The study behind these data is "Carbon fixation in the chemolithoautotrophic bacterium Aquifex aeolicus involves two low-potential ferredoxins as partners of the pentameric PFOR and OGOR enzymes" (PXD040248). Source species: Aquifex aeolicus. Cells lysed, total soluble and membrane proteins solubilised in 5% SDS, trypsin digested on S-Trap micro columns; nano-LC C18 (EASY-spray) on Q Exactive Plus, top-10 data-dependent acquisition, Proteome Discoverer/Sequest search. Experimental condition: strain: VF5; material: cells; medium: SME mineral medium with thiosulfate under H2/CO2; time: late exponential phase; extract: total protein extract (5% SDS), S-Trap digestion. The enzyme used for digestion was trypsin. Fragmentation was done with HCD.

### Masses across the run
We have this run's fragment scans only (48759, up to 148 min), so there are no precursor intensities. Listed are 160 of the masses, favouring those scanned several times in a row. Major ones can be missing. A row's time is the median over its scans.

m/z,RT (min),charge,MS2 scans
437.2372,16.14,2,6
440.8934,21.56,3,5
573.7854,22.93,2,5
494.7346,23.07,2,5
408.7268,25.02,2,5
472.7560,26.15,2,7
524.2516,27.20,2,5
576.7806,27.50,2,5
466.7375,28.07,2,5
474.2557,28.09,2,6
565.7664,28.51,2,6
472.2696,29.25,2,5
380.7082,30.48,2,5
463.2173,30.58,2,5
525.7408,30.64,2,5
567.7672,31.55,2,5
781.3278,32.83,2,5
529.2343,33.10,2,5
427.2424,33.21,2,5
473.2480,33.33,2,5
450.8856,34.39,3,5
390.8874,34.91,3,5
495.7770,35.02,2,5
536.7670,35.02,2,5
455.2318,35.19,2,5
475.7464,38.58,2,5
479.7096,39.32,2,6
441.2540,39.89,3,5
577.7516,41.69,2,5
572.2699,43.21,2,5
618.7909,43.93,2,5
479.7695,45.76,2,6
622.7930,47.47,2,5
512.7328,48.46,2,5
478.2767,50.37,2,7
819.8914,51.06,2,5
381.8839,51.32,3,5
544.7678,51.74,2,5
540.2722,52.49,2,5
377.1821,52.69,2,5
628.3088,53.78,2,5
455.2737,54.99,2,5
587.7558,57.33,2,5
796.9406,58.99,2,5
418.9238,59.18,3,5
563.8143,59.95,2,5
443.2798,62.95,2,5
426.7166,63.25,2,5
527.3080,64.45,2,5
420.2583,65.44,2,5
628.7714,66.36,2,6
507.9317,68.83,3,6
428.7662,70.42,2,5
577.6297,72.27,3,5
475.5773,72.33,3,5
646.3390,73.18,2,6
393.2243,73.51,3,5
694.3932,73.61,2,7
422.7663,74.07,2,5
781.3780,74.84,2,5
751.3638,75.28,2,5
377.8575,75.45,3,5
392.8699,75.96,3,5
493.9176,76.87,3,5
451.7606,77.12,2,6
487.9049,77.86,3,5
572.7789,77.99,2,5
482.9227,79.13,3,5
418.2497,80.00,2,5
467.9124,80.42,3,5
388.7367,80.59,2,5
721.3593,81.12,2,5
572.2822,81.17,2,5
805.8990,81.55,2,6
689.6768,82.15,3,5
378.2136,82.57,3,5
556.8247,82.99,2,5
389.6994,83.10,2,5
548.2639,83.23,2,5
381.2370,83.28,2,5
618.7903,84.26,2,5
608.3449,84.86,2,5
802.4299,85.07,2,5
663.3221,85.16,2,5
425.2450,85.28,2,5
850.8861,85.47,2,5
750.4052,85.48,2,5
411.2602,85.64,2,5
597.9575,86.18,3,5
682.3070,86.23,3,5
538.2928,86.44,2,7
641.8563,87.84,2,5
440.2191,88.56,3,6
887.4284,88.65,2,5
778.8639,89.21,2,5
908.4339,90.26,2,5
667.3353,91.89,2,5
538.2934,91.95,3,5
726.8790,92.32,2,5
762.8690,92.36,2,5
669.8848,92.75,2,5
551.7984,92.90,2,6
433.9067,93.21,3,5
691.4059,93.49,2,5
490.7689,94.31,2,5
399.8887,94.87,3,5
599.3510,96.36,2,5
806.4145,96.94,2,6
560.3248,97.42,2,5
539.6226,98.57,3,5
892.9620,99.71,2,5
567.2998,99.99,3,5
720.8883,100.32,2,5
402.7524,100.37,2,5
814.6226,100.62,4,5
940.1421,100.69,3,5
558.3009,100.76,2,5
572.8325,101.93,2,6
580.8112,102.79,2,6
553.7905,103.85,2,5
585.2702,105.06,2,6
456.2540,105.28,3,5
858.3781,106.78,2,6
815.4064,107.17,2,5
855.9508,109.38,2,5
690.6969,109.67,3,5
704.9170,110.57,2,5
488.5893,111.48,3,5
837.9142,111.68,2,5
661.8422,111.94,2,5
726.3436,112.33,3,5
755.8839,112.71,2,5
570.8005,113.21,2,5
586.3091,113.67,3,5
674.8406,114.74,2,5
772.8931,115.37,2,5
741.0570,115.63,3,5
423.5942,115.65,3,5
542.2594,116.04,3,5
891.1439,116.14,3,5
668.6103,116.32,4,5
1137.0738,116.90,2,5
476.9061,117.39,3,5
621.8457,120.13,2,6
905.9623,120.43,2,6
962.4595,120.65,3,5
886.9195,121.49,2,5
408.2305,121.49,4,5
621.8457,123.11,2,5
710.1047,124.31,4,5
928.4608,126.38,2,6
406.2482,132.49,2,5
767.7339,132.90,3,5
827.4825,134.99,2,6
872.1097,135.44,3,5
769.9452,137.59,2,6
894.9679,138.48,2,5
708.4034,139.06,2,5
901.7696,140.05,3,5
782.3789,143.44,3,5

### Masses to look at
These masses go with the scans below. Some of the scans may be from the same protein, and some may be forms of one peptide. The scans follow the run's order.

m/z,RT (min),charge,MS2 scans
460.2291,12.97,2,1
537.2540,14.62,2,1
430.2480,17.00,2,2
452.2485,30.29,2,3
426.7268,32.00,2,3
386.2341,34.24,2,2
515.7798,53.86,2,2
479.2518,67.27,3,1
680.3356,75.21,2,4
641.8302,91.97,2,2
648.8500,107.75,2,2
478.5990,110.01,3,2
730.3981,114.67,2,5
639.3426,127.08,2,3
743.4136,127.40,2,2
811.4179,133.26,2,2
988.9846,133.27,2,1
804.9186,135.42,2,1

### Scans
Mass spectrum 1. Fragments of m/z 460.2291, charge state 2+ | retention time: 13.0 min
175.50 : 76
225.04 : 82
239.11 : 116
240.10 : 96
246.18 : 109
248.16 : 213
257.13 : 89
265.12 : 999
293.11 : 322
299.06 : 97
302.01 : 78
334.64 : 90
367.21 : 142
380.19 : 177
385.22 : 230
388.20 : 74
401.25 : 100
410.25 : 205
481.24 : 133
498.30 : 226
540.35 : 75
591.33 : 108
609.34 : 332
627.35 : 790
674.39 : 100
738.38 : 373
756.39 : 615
Peaks accounted for:
239.11 internal HT
248.16 y2
265.12 a2
293.11 b2
367.21 y3-H2O
380.19 internal ELH
385.22 y3
481.24 internal ELHT
498.30 y4
609.34 y5-H2O
627.35 y5
738.38 y6-H2O
756.39 y6
Sequence: YEELHTK
Match confidence: 99%
Competing matches: -

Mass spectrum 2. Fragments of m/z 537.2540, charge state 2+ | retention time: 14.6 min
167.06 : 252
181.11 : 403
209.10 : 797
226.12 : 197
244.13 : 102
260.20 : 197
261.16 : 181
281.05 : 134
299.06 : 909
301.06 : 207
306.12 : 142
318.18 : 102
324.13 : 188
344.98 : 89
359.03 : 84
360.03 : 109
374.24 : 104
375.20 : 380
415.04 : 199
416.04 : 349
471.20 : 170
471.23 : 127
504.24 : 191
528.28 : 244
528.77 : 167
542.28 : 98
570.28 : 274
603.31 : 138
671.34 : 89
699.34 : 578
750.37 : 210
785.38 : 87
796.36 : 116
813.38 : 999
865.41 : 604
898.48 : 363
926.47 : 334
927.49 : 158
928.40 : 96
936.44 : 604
Peaks accounted for:
181.11 a2
209.10 b2
244.13 y2-NH3
261.16 y2
306.12 b3-H2O
318.18 y3
324.13 b3
375.20 y4
471.20 b4
504.24 y5
603.31 y6
750.37 y7
865.41 y8
936.44 y9
Sequence: HADFVEGGNK
Match confidence: 99%
Competing matches: -

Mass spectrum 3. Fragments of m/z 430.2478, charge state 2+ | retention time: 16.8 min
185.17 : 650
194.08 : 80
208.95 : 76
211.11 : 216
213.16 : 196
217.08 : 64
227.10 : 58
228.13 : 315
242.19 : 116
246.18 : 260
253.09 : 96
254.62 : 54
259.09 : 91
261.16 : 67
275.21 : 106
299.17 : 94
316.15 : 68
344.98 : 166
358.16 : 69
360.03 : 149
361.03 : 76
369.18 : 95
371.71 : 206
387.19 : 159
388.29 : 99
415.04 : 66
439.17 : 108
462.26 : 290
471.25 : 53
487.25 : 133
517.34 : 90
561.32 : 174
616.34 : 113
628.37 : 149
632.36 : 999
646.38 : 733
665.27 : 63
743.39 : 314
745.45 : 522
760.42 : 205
Peaks accounted for:
211.11 b2-NH3
217.08 internal SE
228.13 b2
246.18 y2
299.17 b3
316.15 internal VSE
371.71 y7-H2O²⁺
387.19 internal AVSE
462.26 y4
561.32 y5
632.36 y6
743.39 y7-NH3
760.42 y7
Sequence: VQAVSEVK
Match confidence: 99%
Competing matches: -
Likely interfering peptide: IVEEKLK (2+, m/z 429.77): b2 213.16, y3 388.29, b4 471.25, y4 517.34, y5 646.38, y6 745.45

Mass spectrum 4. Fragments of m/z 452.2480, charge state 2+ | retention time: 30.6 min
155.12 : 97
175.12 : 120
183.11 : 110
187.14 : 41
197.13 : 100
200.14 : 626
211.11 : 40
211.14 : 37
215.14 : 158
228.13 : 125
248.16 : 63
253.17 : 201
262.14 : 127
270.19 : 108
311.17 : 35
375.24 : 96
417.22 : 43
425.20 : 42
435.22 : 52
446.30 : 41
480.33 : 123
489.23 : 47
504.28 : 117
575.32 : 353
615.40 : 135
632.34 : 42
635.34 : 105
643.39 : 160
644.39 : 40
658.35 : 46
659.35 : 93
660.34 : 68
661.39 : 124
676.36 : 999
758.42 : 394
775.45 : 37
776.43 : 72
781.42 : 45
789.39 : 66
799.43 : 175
Peaks accounted for:
175.12 y1
187.14 internal LT-CO
197.13 internal LT-H2O
200.14 a2
211.11 b2-NH3
215.14 internal LT
228.13 b2
311.17 b3-H2O
375.24 y3
504.28 y4
575.32 y5
658.35 y6-H2O
676.36 y6
Sequence: NLTAETVR
Match confidence: 99%
Competing matches: -
Likely interfering peptide: LRPLYDK (2+, m/z 452.77): y2 262.14, b2 270.19, y3 425.20, b4 480.33, y5 635.34, b5 643.39, b6 758.42

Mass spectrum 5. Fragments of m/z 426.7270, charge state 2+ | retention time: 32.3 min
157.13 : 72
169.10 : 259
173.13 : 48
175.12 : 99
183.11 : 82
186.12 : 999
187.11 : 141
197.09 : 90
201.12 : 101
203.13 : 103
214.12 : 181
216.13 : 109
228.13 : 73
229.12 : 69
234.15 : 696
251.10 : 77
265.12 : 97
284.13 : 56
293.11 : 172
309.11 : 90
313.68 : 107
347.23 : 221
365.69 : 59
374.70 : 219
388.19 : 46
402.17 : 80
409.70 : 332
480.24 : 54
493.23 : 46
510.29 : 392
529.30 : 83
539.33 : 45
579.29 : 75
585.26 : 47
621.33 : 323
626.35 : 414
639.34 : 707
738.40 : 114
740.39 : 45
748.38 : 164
Peaks accounted for:
173.13 internal LS-CO
183.11 internal LS-H2O
186.12 a2
197.09 b2-NH3
201.12 internal LS
214.12 b2
216.13 y2-H2O
229.12 internal VE
234.15 y2
265.12 internal EY-CO
293.11 internal EY
347.23 y3
493.23 internal EYLS
510.29 y4
621.33 y5-H2O
639.34 y5
738.40 y6
Sequence: NVEYLSK
Match confidence: 99%
Competing matches: -

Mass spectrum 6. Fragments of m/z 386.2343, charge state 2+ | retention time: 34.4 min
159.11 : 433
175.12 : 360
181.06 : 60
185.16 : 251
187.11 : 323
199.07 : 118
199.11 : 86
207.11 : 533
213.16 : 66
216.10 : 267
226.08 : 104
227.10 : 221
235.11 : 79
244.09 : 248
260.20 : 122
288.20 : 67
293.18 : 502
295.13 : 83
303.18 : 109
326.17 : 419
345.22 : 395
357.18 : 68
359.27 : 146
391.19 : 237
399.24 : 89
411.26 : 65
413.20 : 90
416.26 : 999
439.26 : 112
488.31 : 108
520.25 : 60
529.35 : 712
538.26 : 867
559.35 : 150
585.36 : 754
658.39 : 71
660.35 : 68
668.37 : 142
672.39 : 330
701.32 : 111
Peaks accounted for:
159.11 a2
187.11 b2
260.20 y2
293.18 y5²⁺
326.17 internal PEV
359.27 y3
413.20 b4
439.26 internal PEVL
488.31 y4
585.36 y5
672.39 y6
Sequence: VSPEVLK
Match confidence: 99%
Competing matches: -
Likely interfering peptide: NEIAGLR (2+, m/z 386.72): y1 175.12, b2 244.09, y2 288.20, b3 357.18, y4 416.26, y5 529.35, y6 658.39

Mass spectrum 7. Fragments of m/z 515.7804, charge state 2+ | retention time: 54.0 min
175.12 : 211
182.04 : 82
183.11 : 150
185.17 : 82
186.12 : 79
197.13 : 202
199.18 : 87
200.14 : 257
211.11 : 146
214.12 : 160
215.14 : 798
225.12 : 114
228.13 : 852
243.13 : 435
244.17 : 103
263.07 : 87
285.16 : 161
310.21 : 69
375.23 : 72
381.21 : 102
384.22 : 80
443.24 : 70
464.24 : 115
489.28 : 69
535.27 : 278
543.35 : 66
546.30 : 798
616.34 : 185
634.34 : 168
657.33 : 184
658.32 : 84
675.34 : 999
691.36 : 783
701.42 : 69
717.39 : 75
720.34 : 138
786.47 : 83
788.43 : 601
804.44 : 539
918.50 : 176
Peaks accounted for:
175.12 y1
215.14 a2
225.12 b2-H2O
243.13 b2
375.23 y3
489.28 y4
546.30 y5
657.33 y6-H2O
658.32 y6-NH3
675.34 y6
788.43 y7
Sequence: ELIEGNSIR
Match confidence: 99%
Competing matches: -

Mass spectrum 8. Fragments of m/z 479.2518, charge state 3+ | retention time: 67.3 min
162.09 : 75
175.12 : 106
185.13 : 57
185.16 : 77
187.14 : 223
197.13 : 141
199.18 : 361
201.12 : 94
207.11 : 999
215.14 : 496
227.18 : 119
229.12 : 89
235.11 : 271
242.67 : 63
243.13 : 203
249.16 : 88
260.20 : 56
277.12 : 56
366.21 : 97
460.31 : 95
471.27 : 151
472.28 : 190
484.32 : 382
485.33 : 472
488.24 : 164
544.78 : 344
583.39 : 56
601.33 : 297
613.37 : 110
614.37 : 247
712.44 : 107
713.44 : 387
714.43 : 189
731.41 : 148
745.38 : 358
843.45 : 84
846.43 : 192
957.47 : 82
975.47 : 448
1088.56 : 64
Peaks accounted for:
207.11 a2
235.11 b2
366.21 y6²⁺
488.24 y8²⁺
544.78 y9²⁺
601.33 y10²⁺
731.41 y6
846.43 y7
957.47 y8-H2O
975.47 y8
1088.56 y9
Sequence: SFLIEDERPTTK
Match confidence: 90%
Competing matches: -

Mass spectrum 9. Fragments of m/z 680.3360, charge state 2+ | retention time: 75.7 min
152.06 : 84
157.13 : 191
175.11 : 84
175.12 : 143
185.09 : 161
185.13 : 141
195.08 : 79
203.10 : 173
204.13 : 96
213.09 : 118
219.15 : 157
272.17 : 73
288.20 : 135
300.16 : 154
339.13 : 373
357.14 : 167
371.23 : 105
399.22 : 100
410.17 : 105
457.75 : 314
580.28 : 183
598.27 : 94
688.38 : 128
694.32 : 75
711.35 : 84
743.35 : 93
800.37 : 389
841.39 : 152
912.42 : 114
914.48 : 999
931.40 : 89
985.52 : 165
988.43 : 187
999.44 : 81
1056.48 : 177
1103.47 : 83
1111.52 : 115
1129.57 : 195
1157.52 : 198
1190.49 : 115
Peaks accounted for:
203.10 a2
204.13 y2
213.09 b2-H2O
300.16 internal ELG
357.14 b4-H2O
457.75 y8²⁺
598.27 internal PELEE
688.38 y6
711.35 internal PELEEL
914.48 y8
985.52 y9
1129.57 y11
Sequence: ETGSAPELEELGK
Match confidence: 90%
Competing matches: -

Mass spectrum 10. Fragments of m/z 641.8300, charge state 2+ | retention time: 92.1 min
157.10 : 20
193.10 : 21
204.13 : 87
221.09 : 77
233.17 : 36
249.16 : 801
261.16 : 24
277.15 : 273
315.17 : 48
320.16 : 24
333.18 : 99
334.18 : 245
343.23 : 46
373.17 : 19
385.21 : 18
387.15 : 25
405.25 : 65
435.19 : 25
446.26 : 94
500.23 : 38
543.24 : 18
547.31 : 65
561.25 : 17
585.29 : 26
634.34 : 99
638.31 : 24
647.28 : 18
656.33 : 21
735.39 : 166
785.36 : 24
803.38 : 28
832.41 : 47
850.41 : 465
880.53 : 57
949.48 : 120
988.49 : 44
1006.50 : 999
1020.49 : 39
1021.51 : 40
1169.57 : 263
Peaks accounted for:
157.10 internal GV
193.10 internal YG-CO
204.13 y2
221.09 internal YG
249.16 a2
277.15 b2
315.17 y3-H2O
320.16 internal YGV
333.18 y3
334.18 b3
373.17 internal GVDT
435.19 internal YGVD
446.26 y4
547.31 y5
585.29 y11²⁺
634.34 y6
735.39 y7
832.41 y8-H2O
850.41 y8
949.48 y9
988.49 y10-H2O
1006.50 y10
1169.57 y11
Sequence: IYGVDTSTLEGK
Match confidence: 99%
Competing matches: -

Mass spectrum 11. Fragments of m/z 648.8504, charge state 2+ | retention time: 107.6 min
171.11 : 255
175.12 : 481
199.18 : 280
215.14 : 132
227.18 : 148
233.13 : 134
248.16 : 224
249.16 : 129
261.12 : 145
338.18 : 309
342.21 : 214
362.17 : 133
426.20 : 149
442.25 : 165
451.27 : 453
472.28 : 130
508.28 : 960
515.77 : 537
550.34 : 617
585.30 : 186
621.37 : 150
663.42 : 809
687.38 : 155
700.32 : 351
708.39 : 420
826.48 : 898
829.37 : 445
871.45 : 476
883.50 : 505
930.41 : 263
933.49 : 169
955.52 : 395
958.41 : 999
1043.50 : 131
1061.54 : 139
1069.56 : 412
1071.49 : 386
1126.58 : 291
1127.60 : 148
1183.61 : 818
Peaks accounted for:
171.11 b2
175.12 y1
338.18 y2
451.27 y3
550.34 y4
663.42 y5
826.48 y6
955.52 y7
1069.56 y8
1126.58 y9
1183.61 y10
Sequence: LGGNEYLVIYR
Match confidence: 99%
Competing matches: -
Likely interfering peptide: RGEIEDEELYSLPYTK (3+, m/z 647.99): y2 248.16, y4 508.28, b5 585.30, b6 700.32, y6 708.39, b7 829.37, y7 871.45, b8 958.41, b9 1071.49

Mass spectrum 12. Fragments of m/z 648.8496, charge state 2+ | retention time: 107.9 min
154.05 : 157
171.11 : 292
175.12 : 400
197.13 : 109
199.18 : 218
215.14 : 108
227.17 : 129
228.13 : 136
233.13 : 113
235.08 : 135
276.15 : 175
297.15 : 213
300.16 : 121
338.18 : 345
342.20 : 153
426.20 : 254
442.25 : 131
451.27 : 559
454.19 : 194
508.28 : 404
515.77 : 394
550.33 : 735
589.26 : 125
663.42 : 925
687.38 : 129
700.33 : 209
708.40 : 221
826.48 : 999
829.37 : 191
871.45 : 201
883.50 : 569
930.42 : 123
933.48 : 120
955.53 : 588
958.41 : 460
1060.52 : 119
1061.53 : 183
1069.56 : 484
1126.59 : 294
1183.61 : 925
The same precursor as scan 11 and at about the same time. Shared peaks include scan 11's y3, y4, y5, y6, y7, y8, y9 and y10.
Peaks accounted for:
171.11 b2
175.12 y1
228.13 b3
338.18 y2
451.27 y3
454.19 b5-NH3
550.33 y4
663.42 y5
826.48 y6
955.53 y7
1069.56 y8
1126.59 y9
1183.61 y10
Sequence: LGGNEYLVIYR
Match confidence: 99%
Competing matches: -
Likely interfering peptide: RGEIEDEELYSLPYTK (3+, m/z 647.99): y4 508.28, b6 700.33, b7 829.37, y7 871.45, b8 958.41

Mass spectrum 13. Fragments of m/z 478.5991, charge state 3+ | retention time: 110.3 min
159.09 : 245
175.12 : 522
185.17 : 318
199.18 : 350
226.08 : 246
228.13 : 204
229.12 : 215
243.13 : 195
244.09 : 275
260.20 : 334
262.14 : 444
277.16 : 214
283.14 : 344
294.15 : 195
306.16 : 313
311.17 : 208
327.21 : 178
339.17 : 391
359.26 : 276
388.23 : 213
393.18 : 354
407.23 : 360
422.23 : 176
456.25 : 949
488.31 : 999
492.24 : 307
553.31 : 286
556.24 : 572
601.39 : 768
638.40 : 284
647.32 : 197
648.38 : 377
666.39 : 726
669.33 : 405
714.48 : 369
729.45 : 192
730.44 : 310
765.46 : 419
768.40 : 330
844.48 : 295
Peaks accounted for:
262.14 y2
277.16 b5²⁺
327.21 b3
393.18 y3
456.25 b4
553.31 b5
556.24 y4
638.40 a6
648.38 b6-H2O
666.39 b6
669.33 y5
765.46 b7
768.40 y6
Sequence: RGLEPLVIYMDK
Match confidence: 99%
Competing matches: -

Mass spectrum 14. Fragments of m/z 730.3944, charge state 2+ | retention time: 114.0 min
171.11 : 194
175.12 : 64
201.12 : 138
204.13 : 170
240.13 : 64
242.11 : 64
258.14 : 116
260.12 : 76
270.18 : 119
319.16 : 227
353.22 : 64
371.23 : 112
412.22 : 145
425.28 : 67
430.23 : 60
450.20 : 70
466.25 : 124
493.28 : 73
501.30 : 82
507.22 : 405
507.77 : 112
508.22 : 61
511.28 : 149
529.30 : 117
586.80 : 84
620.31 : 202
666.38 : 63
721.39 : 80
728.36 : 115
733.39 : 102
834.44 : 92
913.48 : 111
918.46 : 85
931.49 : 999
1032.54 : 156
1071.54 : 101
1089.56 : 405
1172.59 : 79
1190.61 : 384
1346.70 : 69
Peaks accounted for:
171.11 b2
201.12 internal VT
204.13 y2
240.13 internal GVT-H2O
242.11 internal TGT-H2O
258.14 internal GVT
260.12 internal TGT
270.18 b3
319.16 y3
353.22 b4-H2O
371.23 b4
425.28 internal PTLI
450.20 y4
466.25 y9²⁺
501.30 a6
507.22 y5
507.77 y10-H2O²⁺
511.28 b6-H2O
529.30 b6
586.80 y12-H2O²⁺
620.31 y6
721.39 precursor-H2O²⁺
733.39 y7
834.44 y8
913.48 y9-H2O
931.49 y9
1032.54 y10
1071.54 y11-H2O
1089.56 y11
1172.59 y12-H2O
1190.61 y12
1346.70 y14
Sequence: LGVTGTPTLIGMN[Deamidated]GK
Match confidence: 99%
Competing matches: -

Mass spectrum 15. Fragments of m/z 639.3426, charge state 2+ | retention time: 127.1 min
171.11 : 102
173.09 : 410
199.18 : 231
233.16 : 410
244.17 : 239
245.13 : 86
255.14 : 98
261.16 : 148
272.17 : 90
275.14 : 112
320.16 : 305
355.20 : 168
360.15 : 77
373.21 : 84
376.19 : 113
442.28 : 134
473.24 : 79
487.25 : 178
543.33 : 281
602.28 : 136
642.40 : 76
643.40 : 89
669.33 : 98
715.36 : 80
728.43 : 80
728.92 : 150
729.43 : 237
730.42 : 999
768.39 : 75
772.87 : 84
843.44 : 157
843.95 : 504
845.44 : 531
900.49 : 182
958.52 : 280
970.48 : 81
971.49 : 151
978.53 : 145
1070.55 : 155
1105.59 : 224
Against scan 13, this peptide measures about 156.10 Da lighter. Recurring here: that scan's y5 and y6. Moved by the same mass: that scan's b3 to 171.11 (b2 here).
Peaks accounted for:
171.11 b2
376.19 y6-NH3²⁺
669.33 y5
768.39 y6
978.53 y8
Sequence: GLEPLVIYMDK
Match confidence: 90%
Competing matches: -

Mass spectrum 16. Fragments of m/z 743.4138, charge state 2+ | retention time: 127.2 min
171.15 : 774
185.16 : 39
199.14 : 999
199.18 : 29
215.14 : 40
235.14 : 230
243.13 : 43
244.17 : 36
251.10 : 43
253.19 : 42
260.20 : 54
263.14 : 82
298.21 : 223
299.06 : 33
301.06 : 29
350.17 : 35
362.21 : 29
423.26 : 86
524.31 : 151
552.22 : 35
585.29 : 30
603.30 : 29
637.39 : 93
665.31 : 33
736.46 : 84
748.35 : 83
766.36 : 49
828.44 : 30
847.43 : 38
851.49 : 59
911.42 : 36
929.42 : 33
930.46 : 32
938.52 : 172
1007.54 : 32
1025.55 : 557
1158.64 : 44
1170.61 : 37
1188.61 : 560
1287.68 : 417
Peaks accounted for:
171.15 a2
199.14 b2
215.14 internal LT
235.14 internal VY-CO
251.10 internal YS
260.20 y2
263.14 internal VY
298.21 b3
350.17 internal VYS
362.21 internal VVY
423.26 y3
524.31 y4
637.39 y5
736.46 y6
851.49 y7
938.52 y8
1007.54 y9-H2O
1025.55 y9
1170.61 y10-H2O
1188.61 y10
1287.68 y11
Sequence: VVVYSSDVLTYIK
Match confidence: 99%
Competing matches: -

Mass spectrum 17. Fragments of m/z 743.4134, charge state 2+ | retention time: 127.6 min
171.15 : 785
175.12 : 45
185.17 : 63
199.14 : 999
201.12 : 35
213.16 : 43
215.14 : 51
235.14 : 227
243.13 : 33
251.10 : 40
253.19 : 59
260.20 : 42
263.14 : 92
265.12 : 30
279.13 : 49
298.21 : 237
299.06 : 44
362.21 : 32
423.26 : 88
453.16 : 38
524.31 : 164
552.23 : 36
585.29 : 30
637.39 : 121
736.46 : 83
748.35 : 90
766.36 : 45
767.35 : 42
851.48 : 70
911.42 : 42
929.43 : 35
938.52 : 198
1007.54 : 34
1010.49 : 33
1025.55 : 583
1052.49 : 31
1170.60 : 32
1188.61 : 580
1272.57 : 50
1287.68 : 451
Same precursor as scan 16 and at about the same time. Recurring here: that scan's y4, y5, y6, y7, y8, y9, y10 and y11.
Peaks accounted for:
171.15 a2
185.17 internal VL-CO
199.14 b2
213.16 internal VL
215.14 internal LT
235.14 internal VY-CO
251.10 internal YS
260.20 y2
263.14 internal VY
265.12 internal TY
298.21 b3
362.21 internal VVY
423.26 y3
453.16 internal YSSD
524.31 y4
637.39 y5
736.46 y6
851.48 y7
938.52 y8
1007.54 y9-H2O
1025.55 y9
1170.60 y10-H2O
1188.61 y10
1287.68 y11
Sequence: VVVYSSDVLTYIK
Match confidence: 99%
Competing matches: -

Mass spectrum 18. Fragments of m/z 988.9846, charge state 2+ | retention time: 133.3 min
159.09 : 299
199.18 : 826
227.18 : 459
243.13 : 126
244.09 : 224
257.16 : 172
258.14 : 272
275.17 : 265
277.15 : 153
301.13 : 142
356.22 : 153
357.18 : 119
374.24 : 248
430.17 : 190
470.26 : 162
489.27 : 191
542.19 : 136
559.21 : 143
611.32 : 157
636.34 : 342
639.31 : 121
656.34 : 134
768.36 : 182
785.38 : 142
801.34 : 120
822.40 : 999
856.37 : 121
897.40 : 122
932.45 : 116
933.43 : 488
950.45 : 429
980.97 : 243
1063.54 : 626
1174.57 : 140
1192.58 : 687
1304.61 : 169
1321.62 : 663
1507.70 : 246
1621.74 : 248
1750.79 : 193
Peaks accounted for:
159.09 immonium W
199.18 a2
227.18 b2
243.13 internal IE
244.09 internal EN
257.16 y2-H2O
258.14 y2-NH3
275.17 y2
301.13 internal NW
356.22 b3
357.18 internal IEN
374.24 y3
430.17 internal ENW
470.26 b4
489.27 y4
559.21 internal ENWE
636.34 y5
639.31 b5-NH3
656.34 b5
768.36 b6-NH3
785.38 b6
822.40 y7
897.40 b7-NH3
932.45 y15²⁺
933.43 y8-NH3
950.45 y8
1063.54 y9
1174.57 y10-H2O
1192.58 y10
1304.61 y11-NH3
1321.62 y11
1507.70 y12
1621.74 y13
1750.79 y14
Sequence: LIENWEELQGEFDVQK
Match confidence: 99%
Competing matches: -

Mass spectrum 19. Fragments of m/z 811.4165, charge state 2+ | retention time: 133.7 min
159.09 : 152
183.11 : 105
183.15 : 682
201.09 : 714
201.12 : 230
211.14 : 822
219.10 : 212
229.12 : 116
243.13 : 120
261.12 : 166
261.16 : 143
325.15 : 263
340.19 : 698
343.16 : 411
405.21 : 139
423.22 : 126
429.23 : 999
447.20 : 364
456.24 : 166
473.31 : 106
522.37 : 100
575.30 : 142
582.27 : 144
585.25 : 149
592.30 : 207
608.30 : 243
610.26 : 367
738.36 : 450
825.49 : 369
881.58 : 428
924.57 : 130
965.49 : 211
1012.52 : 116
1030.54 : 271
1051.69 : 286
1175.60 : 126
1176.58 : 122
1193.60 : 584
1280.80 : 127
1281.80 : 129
Peaks accounted for:
159.09 immonium W
183.15 internal PL-CO
201.09 y2-H2O
201.12 a2
211.14 internal PL
219.10 y2
229.12 b2
243.13 internal LE
261.12 internal PY
325.15 b3-H2O
343.16 b3
429.23 y4
447.20 internal PYW
456.24 b4
575.30 internal KPYW
592.30 y5
610.26 internal PYWY
1012.52 b8-H2O
1030.54 b8
1175.60 b9-H2O
1193.60 b9
Sequence: EVNLKPYWYPLEA
Match confidence: 99%
Competing matches: -
Likely interfering peptide: EPITQGLPVVLLVNK (2+, m/z 810.49): y2 261.16, b3 340.19, y8 881.58, y10 1051.69, y12 1280.80

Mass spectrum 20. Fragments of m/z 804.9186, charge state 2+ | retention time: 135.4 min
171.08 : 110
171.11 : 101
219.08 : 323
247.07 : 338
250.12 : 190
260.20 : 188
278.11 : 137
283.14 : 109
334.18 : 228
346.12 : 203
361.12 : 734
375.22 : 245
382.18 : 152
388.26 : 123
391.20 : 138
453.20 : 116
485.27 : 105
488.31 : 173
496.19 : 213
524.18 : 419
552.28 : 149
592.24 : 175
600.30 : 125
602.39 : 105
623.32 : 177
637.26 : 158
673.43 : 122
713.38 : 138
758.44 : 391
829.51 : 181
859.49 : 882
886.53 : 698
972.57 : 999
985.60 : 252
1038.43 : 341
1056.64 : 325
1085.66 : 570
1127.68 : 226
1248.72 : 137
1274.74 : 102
Peaks accounted for:
219.08 a2
247.07 b2
250.12 internal NY-CO
260.20 y2
278.11 internal NY
361.12 b3
375.22 y3
391.20 internal NYL
488.31 y4
496.19 a4
524.18 b4
637.26 b5
758.44 y7
859.49 y8
972.57 y9
1085.66 y10
1248.72 y11
Sequence: DMNYLITGNVIDLK
Match confidence: 99%
Competing matches: -
Likely interfering peptide: AVYFAAVGGVATLLQK (2+, m/z 804.46): b2 171.11, b3 334.18, y3 388.26, b5 552.28, y5 602.39, b6 623.32, y6 673.43, y8 829.51, y9 886.53, y10 985.60, y11 1056.64, y12 1127.68, y13 1274.74

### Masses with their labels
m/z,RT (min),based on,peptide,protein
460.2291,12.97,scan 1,YEELHTK,dsbC
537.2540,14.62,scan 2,HADFVEGGNK,aq_1369
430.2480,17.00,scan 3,VQAVSEVK,dsbC
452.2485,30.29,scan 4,NLTAETVR,dsbC
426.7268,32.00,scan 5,NVEYLSK,dsbC
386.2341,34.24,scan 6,VSPEVLK,dsbC
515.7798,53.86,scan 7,ELIEGNSIR,rfaE
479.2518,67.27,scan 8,SFLIEDERPTTK,rfaE
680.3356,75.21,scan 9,ETGSAPELEELGK,aq_1369
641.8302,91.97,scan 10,IYGVDTSTLEGK,aq_1369
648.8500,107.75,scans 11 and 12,LGGNEYLVIYR,aq_1369
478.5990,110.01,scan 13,RGLEPLVIYMDK,dsbC
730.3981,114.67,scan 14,LGVTGTPTLIGMN[Deamidated]GK,dsbC
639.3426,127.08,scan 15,GLEPLVIYMDK,dsbC
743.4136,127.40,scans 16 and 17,VVVYSSDVLTYIK,aq_1369
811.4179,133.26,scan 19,EVNLKPYWYPLEA,aq_1369
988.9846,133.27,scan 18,LIENWEELQGEFDVQK,aq_1369
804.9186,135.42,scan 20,DMNYLITGNVIDLK,dsbC

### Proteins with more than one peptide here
- Scans 1, 3, 4, 5, 6, 13, 14, 15 and 20: 9 peptides of Thiol:disulfide interchange protein (dsbC, O67863). These scans cover residues 38-45, 56-81, 85-92, 97-103, 177-183 and 200-221 of its 238 residues.
- Scans 2, 9, 10, 11, 12, 16, 17, 18 and 19: 7 peptides of Uncharacterized protein aq_1369 (aq_1369, O67381). These scans cover residues 63-89, 132-141, 173-185, 205-229 and 248-260 of its 260 residues.
- Scans 7 and 8: 2 peptides of ADP-heptose synthase (rfaE, O66836). These scans cover residues 90-110 of its 315 residues.